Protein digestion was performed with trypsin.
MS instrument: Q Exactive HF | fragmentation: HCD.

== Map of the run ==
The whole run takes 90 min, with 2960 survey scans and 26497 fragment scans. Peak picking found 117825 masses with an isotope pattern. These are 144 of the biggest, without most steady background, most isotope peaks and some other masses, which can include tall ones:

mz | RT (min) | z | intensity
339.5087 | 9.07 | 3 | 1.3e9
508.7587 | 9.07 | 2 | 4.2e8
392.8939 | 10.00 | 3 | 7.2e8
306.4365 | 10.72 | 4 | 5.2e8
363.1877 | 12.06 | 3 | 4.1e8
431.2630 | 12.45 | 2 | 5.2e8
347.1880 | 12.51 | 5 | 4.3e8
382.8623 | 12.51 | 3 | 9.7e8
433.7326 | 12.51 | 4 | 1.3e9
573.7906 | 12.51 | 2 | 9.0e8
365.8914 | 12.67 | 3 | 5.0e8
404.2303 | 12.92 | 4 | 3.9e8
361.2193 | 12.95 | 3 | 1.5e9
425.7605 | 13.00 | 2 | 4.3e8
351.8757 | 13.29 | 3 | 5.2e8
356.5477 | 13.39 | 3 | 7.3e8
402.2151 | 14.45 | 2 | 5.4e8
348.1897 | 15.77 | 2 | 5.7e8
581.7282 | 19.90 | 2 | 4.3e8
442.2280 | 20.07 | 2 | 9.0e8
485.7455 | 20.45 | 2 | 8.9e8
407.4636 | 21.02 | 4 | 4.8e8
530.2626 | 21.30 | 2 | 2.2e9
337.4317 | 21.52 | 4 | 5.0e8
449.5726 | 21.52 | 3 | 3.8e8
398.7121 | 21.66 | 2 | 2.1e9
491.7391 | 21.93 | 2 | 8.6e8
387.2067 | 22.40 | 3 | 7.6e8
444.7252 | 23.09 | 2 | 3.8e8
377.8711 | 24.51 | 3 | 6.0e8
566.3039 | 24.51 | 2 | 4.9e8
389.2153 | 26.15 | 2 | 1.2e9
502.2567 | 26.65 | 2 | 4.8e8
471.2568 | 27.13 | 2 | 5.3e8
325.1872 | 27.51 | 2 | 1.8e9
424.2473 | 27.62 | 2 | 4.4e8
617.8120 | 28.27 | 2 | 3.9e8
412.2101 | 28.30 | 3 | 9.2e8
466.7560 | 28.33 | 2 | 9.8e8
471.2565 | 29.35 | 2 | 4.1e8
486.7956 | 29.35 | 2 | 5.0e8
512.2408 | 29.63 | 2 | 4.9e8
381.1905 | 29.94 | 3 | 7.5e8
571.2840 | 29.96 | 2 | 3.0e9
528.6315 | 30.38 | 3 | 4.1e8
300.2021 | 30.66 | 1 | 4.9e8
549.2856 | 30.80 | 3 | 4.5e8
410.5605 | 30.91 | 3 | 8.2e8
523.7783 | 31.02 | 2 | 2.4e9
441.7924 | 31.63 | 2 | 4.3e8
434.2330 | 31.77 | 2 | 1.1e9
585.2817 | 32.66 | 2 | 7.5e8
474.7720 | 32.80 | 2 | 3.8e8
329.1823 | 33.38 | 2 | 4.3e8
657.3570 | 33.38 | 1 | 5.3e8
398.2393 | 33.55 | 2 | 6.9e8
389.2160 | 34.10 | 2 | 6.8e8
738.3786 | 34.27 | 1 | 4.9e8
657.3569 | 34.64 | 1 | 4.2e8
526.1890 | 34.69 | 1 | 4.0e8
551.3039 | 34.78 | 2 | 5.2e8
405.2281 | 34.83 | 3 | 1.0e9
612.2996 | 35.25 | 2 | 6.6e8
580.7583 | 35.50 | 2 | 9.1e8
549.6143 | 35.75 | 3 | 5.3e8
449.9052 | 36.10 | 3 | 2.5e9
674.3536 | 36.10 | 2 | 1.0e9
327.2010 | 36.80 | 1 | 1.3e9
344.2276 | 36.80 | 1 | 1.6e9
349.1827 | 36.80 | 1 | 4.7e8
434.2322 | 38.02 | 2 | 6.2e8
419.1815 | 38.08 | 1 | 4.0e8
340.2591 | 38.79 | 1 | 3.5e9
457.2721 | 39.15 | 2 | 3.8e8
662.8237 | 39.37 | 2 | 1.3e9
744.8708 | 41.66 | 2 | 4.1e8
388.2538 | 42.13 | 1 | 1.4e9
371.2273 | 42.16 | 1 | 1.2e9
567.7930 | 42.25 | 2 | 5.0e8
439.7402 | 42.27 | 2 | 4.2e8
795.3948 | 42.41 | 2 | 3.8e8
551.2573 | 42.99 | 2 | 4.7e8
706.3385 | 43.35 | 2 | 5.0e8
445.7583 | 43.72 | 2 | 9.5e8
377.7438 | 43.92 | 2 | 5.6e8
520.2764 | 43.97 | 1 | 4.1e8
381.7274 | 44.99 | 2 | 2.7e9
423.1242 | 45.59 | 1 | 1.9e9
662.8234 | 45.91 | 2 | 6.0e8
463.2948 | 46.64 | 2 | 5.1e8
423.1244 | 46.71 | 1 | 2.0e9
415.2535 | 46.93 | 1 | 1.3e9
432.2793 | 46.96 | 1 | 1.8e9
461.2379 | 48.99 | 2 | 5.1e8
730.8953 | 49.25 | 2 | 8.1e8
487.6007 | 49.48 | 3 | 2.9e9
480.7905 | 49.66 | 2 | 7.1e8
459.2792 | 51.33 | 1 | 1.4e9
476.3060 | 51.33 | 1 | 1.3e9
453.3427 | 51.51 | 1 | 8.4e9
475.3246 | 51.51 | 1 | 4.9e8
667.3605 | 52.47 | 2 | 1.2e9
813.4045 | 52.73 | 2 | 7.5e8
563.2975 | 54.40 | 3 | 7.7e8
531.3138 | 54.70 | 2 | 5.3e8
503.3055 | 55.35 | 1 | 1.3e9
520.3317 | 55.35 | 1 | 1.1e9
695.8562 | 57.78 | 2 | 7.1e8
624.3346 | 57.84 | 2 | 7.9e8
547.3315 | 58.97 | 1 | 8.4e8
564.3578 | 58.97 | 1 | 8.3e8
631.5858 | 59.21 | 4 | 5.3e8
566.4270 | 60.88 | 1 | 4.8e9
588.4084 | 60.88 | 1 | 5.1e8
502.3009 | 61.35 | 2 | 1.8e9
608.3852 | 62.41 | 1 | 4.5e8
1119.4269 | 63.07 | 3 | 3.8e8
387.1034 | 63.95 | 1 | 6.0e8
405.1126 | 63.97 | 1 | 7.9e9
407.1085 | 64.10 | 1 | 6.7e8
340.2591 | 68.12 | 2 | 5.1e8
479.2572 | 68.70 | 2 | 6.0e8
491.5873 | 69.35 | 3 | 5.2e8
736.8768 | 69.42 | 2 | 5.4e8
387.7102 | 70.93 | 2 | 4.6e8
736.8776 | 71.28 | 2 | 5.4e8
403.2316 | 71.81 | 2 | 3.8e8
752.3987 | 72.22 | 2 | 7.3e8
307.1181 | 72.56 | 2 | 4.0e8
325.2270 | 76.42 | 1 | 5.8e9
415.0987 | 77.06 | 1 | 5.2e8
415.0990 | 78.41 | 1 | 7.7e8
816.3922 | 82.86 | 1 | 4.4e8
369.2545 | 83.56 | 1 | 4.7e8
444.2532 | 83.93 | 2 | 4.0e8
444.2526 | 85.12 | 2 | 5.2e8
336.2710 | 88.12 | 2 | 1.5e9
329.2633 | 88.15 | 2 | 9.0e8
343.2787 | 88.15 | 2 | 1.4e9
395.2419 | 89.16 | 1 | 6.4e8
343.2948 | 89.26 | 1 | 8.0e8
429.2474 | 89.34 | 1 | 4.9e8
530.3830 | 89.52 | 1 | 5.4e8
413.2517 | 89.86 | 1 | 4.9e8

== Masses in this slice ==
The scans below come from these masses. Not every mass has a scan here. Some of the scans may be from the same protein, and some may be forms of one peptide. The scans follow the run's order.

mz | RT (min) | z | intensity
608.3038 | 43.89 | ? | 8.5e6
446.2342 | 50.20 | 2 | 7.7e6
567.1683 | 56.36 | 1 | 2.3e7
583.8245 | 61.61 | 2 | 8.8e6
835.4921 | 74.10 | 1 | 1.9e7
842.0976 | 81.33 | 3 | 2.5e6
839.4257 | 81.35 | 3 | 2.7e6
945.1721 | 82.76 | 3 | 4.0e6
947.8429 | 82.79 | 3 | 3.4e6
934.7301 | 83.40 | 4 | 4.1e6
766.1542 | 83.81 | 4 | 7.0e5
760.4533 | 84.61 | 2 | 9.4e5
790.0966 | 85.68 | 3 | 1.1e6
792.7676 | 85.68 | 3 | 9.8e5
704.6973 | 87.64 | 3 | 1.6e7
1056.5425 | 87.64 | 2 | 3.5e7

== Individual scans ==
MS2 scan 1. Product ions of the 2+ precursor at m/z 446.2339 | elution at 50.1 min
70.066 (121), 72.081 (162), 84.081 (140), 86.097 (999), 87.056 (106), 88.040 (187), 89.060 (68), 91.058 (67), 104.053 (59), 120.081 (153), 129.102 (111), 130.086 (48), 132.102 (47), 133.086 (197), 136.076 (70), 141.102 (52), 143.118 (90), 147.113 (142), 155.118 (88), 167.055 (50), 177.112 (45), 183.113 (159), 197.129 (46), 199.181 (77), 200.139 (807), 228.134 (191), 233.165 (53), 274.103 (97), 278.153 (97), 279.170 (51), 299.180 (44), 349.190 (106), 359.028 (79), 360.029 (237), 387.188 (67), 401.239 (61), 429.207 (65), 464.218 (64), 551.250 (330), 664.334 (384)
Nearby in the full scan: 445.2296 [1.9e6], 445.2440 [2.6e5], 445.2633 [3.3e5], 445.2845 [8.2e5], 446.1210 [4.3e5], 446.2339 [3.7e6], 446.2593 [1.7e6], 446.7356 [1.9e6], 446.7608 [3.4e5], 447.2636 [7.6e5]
Top candidate: NIISDAMK [tentative]; or NLISDAMK [tentative]
Mass alone cannot separate the I and L versions.
Protein: Chaperonin homolog Hsp-60, mitochondrial (hsp-60, P50140)
Peak labels, assuming the first: 147.11: y_1 +K, 278.15: y_2 +M, 349.19: y_3 +A, 464.22: y_4 +D, 551.25: y_5 +S, 664.33: y_6 +I, 228.13: b_2 +NI, 129.10: y_1-H2O, 130.09: y_1-NH3, 87.06: a_1, 200.14: a_2, 274.10: int SDA, 387.19: int ISDA, 84.08: imm(K-NH3), 86.10: imm(L/I), 88.04: imm(D), 104.05: imm(M)

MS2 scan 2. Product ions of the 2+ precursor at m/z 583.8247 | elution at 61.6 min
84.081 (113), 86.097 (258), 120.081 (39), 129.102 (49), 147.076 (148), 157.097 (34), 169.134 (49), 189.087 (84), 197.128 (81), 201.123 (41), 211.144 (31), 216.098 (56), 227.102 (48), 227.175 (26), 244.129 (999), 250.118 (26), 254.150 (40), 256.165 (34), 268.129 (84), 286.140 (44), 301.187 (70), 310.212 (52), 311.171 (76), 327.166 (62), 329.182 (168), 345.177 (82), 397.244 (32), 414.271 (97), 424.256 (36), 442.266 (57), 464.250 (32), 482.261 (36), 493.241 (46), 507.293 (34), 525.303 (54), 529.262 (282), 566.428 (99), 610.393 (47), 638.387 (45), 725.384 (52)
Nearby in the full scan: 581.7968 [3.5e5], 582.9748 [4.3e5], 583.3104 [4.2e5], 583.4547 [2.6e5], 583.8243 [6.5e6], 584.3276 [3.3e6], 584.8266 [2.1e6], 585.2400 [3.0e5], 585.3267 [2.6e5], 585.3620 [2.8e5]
Top candidate: unassigned

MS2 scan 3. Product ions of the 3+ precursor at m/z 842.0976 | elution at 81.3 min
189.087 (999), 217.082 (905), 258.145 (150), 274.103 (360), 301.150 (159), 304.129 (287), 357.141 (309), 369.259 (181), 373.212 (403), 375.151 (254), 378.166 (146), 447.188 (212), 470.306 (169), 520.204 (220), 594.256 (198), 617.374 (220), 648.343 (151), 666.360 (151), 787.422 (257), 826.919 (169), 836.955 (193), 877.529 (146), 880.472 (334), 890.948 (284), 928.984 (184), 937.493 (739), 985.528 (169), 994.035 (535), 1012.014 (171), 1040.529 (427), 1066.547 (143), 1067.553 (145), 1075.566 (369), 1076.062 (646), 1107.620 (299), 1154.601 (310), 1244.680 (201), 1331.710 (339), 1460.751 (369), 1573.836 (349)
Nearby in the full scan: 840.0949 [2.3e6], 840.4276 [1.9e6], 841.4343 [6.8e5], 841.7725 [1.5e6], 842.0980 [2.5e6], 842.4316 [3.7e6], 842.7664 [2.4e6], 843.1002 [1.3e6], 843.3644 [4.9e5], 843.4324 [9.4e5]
Top candidate: SEGTYLNSVIESHTEFIFTTIK(+8.01) [confident]
Peak labels: 369.26: y_3 +TIK(+8.01), 470.31: y_4 +T, 617.37: y_5 +F, 877.53: y_7 +FI, 1107.62: y_9 +TE, 1244.68: y_10 +H, 1331.71: y_11 +S, 666.36: y_11++, 1460.75: y_12 +E, 1573.84: y_13 +I, 787.42: y_13++, 836.96: y_14++ +V, 880.47: y_15++ +S, 937.49: y_16++ +N, 994.04: y_17++ +L, 1075.57: y_18++ +Y, 1154.60: y_20++ +GT, 217.08: b_2 +SE, 274.10: b_3 +G, 375.15: b_4 +T, 928.98: y_16-NH3++, 985.53: y_17-NH3++, 357.14: b_4-H2O, 520.20: b_5-H2O, 189.09: a_2, 301.15: int NSV, 378.17: int TEF, 1076.06: y_18++ 13C

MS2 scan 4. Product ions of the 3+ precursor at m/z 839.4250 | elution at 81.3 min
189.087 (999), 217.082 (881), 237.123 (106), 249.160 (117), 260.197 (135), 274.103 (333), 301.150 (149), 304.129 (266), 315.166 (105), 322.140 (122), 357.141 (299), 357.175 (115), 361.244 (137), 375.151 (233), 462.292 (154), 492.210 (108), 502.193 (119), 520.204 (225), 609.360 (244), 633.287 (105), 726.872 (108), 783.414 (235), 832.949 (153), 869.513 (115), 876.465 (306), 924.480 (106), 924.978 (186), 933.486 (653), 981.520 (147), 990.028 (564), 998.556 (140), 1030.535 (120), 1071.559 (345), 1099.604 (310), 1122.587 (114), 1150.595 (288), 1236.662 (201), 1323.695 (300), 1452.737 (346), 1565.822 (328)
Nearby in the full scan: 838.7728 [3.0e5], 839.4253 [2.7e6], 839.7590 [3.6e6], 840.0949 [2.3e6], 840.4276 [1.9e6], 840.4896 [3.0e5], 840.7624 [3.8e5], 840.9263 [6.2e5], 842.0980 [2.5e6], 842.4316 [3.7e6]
Compared with scan 3, the neutral mass is about 8.02 Da lighter. Recurring here: that scan's b_2, b_3 and b_4. Shifted by that mass: scan 3's y_3 to 361.24, y_4 to 462.29, y_5 to 609.36, y_7 to 869.51, y_9 to 1099.60.
Top candidate: SEGTYLNSVIESHTEFIFTTIK [confident]
Peak labels: 260.20: y_2 +IK, 361.24: y_3 +T, 462.29: y_4 +T, 609.36: y_5 +F, 869.51: y_7 +FI, 998.56: y_8 +E, 1099.60: y_9 +T, 1236.66: y_10 +H, 1323.70: y_11 +S, 1452.74: y_12 +E, 726.87: y_12++, 1565.82: y_13 +I, 783.41: y_13++, 832.95: y_14++ +V, 876.47: y_15++ +S, 933.49: y_16++ +N, 990.03: y_17++ +L, 1071.56: y_18++ +Y, 1150.60: y_20++ +GT, 217.08: b_2 +SE, 274.10: b_3 +G, 375.15: b_4 +T, 981.52: y_8-NH3, 924.48: y_16-H2O++, 924.98: y_16-NH3++, 357.14: b_4-H2O, 520.20: b_5-H2O, 633.29: b_6-H2O, 189.09: a_2, 301.15: int NSV, 304.13: int GTY-H2O, 315.17: int LNS, 322.14: int GTY

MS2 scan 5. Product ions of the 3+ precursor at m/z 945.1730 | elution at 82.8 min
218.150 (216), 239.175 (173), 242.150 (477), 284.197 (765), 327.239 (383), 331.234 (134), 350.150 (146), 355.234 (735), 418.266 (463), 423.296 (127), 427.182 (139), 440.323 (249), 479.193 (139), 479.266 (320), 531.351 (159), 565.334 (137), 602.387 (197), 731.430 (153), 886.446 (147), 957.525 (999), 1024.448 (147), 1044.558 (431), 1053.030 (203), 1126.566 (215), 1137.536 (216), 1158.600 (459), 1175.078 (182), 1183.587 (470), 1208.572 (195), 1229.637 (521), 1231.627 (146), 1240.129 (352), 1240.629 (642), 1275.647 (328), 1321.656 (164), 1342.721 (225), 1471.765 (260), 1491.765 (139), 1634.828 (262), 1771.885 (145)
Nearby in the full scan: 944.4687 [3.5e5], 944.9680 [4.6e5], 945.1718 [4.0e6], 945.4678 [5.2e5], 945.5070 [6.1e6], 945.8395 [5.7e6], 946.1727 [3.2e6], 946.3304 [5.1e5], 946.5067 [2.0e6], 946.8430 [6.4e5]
Top candidate: LGLALNFSVFHYEIANSPEEAISLAK [fairly confident]
Peak labels: 218.15: y_2 +AK, 331.23: y_3 +L, 418.27: y_4 +S, 531.35: y_5 +I, 602.39: y_6 +A, 731.43: y_7 +E, 957.53: y_9 +PE, 479.27: y_9++, 1044.56: y_10 +S, 1158.60: y_11 +N, 1229.64: y_12 +A, 1342.72: y_13 +I, 1471.77: y_14 +E, 1634.83: y_15 +Y, 1771.89: y_16 +H, 886.45: y_16++, 1053.03: y_19++ +SVF, 1126.57: y_20++ +F, 1183.59: y_21++ +N, 1240.13: y_22++ +L, 1275.65: y_23++ +A, 284.20: b_3 +LGL, 355.23: b_4 +A, 1491.77: b_13, 1175.08: y_21-NH3++, 565.33: b_6-NH3, 327.24: a_4, 242.15: int GLA, 427.18: int PEEA, 1240.63: y_22++ 13C

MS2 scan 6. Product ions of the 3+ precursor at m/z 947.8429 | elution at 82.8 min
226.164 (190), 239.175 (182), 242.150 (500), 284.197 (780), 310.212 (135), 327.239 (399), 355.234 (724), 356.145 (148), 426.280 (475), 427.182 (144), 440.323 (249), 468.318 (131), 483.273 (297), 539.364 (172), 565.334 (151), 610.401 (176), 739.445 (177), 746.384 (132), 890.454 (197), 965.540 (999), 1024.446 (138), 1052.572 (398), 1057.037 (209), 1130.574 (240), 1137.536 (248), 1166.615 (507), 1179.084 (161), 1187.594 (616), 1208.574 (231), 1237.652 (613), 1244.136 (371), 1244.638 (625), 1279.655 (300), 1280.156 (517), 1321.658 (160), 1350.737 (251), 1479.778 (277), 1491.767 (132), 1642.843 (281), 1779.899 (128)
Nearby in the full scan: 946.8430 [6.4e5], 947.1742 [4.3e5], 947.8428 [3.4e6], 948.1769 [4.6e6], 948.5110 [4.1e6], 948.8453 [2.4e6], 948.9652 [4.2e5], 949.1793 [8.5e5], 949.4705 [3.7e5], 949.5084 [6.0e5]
Relative to scan 5, this peptide measures about 8.01 Da heavier. Shared peaks include scan 5's b_3, b_4 and b_13. Moved by the same mass: scan 5's y_2 to 226.16, y_4 to 426.28, y_5 to 539.36, y_6 to 610.40, y_7 to 739.45.
Top candidate: LGLALNFSVFHYEIANSPEEAISLAK(+8.01) [fairly confident]
Peak labels: 226.16: y_2 +AK(+8.01), 426.28: y_4 +SL, 539.36: y_5 +I, 610.40: y_6 +A, 739.45: y_7 +E, 965.54: y_9 +PE, 483.27: y_9++, 1052.57: y_10 +S, 1166.62: y_11 +N, 1237.65: y_12 +A, 1350.74: y_13 +I, 1479.78: y_14 +E, 1642.84: y_15 +Y, 1779.90: y_16 +H, 890.45: y_16++, 1057.04: y_19++ +SVF, 1130.57: y_20++ +F, 1187.59: y_21++ +N, 1244.14: y_22++ +L, 1279.66: y_23++ +A, 284.20: b_3 +LGL, 355.23: b_4 +A, 468.32: b_5 +L, 1491.77: b_13, 746.38: b_13++, 1179.08: y_21-NH3++, 565.33: b_6-NH3, 327.24: a_4, 440.32: a_5, 242.15: int GLA, 356.15: int PEE, 427.18: int PEEA, 1244.64: y_22++ 13C, 1280.16: y_23++ 13C

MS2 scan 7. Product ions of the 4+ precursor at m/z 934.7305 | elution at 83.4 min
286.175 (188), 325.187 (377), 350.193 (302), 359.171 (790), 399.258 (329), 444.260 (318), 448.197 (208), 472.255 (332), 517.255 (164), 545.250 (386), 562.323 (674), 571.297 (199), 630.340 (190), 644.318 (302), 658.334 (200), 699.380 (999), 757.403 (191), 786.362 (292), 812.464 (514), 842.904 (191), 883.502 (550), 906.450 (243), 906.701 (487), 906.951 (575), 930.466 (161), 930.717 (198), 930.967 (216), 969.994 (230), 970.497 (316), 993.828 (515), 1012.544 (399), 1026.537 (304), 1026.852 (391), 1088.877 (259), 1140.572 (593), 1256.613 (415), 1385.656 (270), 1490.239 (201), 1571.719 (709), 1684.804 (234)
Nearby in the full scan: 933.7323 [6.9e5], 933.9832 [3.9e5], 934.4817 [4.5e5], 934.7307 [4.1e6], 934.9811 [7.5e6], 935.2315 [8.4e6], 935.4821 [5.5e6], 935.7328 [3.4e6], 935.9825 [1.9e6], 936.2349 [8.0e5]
Top candidate: IPNFWVTTFVNHPQVSALLGEEDEEALHYLTR(+10.01) [fairly confident]
Peak labels: 286.18: y_2 +TR(+10.01), 399.26: y_3 +L, 562.32: y_4 +Y, 699.38: y_5 +H, 350.19: y_5++, 812.46: y_6 +L, 883.50: y_7 +A, 1012.54: y_8 +E, 571.30: y_9++ +E, 1256.61: y_10 +D, 1385.66: y_11 +E, 1571.72: y_13 +GE, 786.36: y_13++, 1684.80: y_14 +L, 842.90: y_14++, 1140.57: y_20++, 1490.24: y_26++, 993.83: y_26+++, 1026.85: y_27+++ +V, 1088.88: y_28+++ +W, 906.45: y_31++++ +PNF, 325.19: b_3 +IPN, 472.26: b_4 +F, 658.33: b_5 +W, 757.40: b_6 +V, 969.99: b_17++, 1026.54: b_18++ +L, 444.26: a_4, 630.34: a_5, 930.47: prec-NH3++++, 359.17: int PNF, 448.20: int NFW, 545.25: int PNFW, 644.32: int PNFWV, 906.70: y_31++++ 13C, 906.95: y_31++++ 13C2, 930.72: prec-NH3++++ 13C, 930.97: prec-NH3++++ 13C2, 970.50: b_17++ 13C

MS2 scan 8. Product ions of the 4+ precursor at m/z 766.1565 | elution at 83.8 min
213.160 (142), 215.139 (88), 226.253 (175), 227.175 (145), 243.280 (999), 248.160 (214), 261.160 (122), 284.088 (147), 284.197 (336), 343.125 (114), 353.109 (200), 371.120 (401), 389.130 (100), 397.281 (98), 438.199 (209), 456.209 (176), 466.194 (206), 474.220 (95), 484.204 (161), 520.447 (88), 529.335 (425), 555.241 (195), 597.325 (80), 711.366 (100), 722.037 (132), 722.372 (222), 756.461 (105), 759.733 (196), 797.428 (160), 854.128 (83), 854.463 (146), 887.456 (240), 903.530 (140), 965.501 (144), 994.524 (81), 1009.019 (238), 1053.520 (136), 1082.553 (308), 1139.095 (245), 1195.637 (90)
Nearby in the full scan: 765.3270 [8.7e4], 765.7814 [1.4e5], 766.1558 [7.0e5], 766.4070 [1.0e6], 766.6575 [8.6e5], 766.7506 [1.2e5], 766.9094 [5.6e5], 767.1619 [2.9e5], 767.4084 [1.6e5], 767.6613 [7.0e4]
Top candidate: EGDSIAVILFSGVHFYTGQHFNIPAITK [fairly confident]
Peak labels: 248.16: y_2 +TK, 529.34: y_5 +PAI, 756.46: y_7 +NI, 903.53: y_8 +F, 887.46: y_15++, 965.50: y_17++ +GV, 1009.02: y_18++ +S, 1082.55: y_19++ +F, 722.04: y_19+++, 1139.10: y_20++ +L, 759.73: y_20+++, 1195.64: y_21++ +I, 797.43: y_21+++, 854.13: y_23+++ +AV, 389.13: b_4, 284.09: b_3-H2O, 371.12: b_4-H2O, 484.20: b_5-H2O, 555.24: b_6-H2O, 213.16: int VI, 215.14: int IT, 227.18: int IL, 261.16: int LF, 284.20: int IAV, 397.28: int IAVI, 722.37: y_19+++ 13C, 854.46: y_23+++ 13C

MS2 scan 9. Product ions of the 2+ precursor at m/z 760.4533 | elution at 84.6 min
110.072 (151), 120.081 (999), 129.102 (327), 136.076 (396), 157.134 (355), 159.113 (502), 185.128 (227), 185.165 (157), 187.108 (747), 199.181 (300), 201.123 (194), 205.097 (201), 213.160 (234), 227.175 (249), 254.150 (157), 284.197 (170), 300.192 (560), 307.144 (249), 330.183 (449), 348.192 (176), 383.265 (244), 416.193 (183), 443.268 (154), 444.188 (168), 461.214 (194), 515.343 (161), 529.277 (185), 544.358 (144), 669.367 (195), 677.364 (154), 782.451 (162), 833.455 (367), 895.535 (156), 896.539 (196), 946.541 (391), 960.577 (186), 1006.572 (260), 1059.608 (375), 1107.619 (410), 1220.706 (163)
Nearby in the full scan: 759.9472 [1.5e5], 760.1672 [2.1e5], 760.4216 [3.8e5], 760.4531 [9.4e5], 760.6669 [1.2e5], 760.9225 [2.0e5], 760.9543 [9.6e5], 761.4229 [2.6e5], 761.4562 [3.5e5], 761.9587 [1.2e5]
Top candidate: SVLLTGYLEYLIK(+8.01) [tentative]
Peak labels: 544.36: y_4, 1006.57: y_8, 1107.62: y_9 +T, 1220.71: y_10 +L, 187.11: b_2 +SV, 300.19: b_3 +L, 159.11: a_2, 136.08: imm(Y)

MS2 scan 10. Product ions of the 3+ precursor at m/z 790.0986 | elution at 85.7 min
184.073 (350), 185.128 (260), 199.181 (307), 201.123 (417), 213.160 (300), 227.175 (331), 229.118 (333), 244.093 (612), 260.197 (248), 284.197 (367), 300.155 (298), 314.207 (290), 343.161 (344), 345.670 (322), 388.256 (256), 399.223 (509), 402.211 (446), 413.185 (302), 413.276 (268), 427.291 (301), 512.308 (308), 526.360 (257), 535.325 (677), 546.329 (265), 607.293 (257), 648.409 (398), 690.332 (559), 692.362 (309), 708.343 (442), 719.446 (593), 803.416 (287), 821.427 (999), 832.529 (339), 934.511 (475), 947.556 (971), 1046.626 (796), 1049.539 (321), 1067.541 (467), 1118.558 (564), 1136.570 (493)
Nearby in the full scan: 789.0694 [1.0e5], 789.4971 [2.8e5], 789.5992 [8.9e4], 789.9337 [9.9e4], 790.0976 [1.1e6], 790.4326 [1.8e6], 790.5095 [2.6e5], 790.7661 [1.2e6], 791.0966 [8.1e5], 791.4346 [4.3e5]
Top candidate: HNAVNATLIDSWVDIAIFQLK [fairly confident]
Peak labels: 260.20: y_2 +LK, 388.26: y_3 +Q, 535.33: y_4 +F, 648.41: y_5 +I, 719.45: y_6 +A, 832.53: y_7 +I, 947.56: y_8 +D, 1046.63: y_9 +V, 607.29: b_6, 708.34: b_7 +T, 821.43: b_8 +L, 934.51: b_9 +I, 1049.54: b_10 +D, 1136.57: b_11 +S, 690.33: b_7-H2O, 345.67: b_7-H2O++, 803.42: b_8-H2O, 402.21: b_8-H2O++, 1118.56: b_11-H2O, 185.13: int IA, 199.18: int LI-CO, 201.12: int ID-CO, 227.18: int LI, 229.12: int ID, 300.16: int DIA, 399.22: int VDIA

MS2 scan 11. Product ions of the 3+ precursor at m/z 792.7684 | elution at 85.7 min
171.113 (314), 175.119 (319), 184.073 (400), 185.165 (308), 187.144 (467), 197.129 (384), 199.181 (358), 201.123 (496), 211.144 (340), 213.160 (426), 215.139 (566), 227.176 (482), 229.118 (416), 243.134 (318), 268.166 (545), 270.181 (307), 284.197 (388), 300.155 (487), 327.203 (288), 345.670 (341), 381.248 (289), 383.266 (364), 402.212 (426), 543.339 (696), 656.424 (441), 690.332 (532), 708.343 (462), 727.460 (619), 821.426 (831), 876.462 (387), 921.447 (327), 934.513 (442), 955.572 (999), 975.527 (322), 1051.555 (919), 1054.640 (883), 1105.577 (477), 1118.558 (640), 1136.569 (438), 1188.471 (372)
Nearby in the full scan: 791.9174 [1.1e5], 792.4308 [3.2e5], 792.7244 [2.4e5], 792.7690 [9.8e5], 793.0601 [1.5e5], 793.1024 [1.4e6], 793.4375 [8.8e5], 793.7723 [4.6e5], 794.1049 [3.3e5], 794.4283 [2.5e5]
Relative to scan 10, this peptide measures about 8.01 Da heavier. The peaks in common include that scan's b_7, b_8, b_9 and b_11. Moved by the same mass: that scan's y_4 to 543.34, y_5 to 656.42, y_6 to 727.46, y_8 to 955.57, y_9 to 1054.64.
Top candidate: HNAVNATLIDSWVDIAIFQLK(+8.01) [fairly confident]
Peak labels: 543.34: y_4, 656.42: y_5 +I, 727.46: y_6 +A, 955.57: y_8 +DI, 1054.64: y_9 +V, 708.34: b_7, 821.43: b_8 +L, 934.51: b_9 +I, 1136.57: b_11 +DS, 690.33: b_7-H2O, 345.67: b_7-H2O++, 402.21: b_8-H2O++, 1118.56: b_11-H2O, 171.11: int AV, 187.14: int TL-CO, 197.13: int TL-H2O, 199.18: int LI-CO, 201.12: int ID-CO, 215.14: int TL, 227.18: int LI, 229.12: int ID, 300.16: int DIA

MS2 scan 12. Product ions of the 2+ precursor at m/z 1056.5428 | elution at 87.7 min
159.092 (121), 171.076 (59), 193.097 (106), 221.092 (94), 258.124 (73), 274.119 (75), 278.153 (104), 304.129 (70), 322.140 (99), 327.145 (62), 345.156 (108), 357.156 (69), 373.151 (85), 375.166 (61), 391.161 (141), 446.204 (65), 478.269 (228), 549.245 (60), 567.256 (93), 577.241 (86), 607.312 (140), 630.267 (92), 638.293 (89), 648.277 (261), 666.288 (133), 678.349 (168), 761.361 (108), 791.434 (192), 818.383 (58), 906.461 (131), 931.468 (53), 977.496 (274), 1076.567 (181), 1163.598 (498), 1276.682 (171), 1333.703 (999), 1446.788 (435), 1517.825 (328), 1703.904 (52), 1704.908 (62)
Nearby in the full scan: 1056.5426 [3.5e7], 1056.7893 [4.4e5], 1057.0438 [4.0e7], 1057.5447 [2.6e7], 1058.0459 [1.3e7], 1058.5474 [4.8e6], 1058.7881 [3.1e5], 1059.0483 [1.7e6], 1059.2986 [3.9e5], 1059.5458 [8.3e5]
Top candidate: GYTSWAIGLSVADLAESIMK [confident]
Peak labels: 278.15: y_2 +MK, 478.27: y_4 +SI, 607.31: y_5 +E, 678.35: y_6 +A, 791.43: y_7 +L, 906.46: y_8 +D, 977.50: y_9 +A, 1076.57: y_10 +V, 1163.60: y_11 +S, 1276.68: y_12 +L, 1333.70: y_13 +G, 1446.79: y_14 +I, 1517.83: y_15 +A, 1703.90: y_16 +W, 221.09: b_2 +GY, 322.14: b_3 +T, 666.29: b_6 +SWA, 304.13: b_3-H2O, 391.16: b_4-H2O, 577.24: b_5-H2O, 648.28: b_6-H2O, 761.36: b_7-H2O, 818.38: b_8-H2O, 931.47: b_9-H2O, 193.10: a_2, 638.29: a_6, 258.12: int WA, 274.12: int SW, 327.15: int SWA-H2O, 345.16: int SWA, 357.16: int TSW-H2O, 375.17: int TSW, 446.20: int TSWA, 159.09: imm(W), 1704.91: y_16 13C

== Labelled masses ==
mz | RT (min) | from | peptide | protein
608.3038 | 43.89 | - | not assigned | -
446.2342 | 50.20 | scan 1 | NIISDAMK (I or L uncertain) | hsp-60
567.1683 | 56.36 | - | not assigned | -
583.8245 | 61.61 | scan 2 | not assigned | -
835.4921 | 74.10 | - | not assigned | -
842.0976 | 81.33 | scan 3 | SEGTYLNSVIESHTEFIFTTIK(+8.01) | -
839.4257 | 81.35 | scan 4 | SEGTYLNSVIESHTEFIFTTIK | -
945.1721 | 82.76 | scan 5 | LGLALNFSVFHYEIANSPEEAISLAK | -
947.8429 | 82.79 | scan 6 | LGLALNFSVFHYEIANSPEEAISLAK(+8.01) | -
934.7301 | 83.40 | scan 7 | IPNFWVTTFVNHPQVSALLGEEDEEALHYLTR(+10.01) | -
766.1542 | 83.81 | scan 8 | EGDSIAVILFSGVHFYTGQHFNIPAITK | -
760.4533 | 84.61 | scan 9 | SVLLTGYLEYLIK(+8.01) (uncertain) | -
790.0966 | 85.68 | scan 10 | HNAVNATLIDSWVDIAIFQLK | -
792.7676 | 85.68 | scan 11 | HNAVNATLIDSWVDIAIFQLK(+8.01) | -
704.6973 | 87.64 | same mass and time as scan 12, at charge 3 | GYTSWAIGLSVADLAESIMK | -
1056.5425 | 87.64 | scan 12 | GYTSWAIGLSVADLAESIMK | -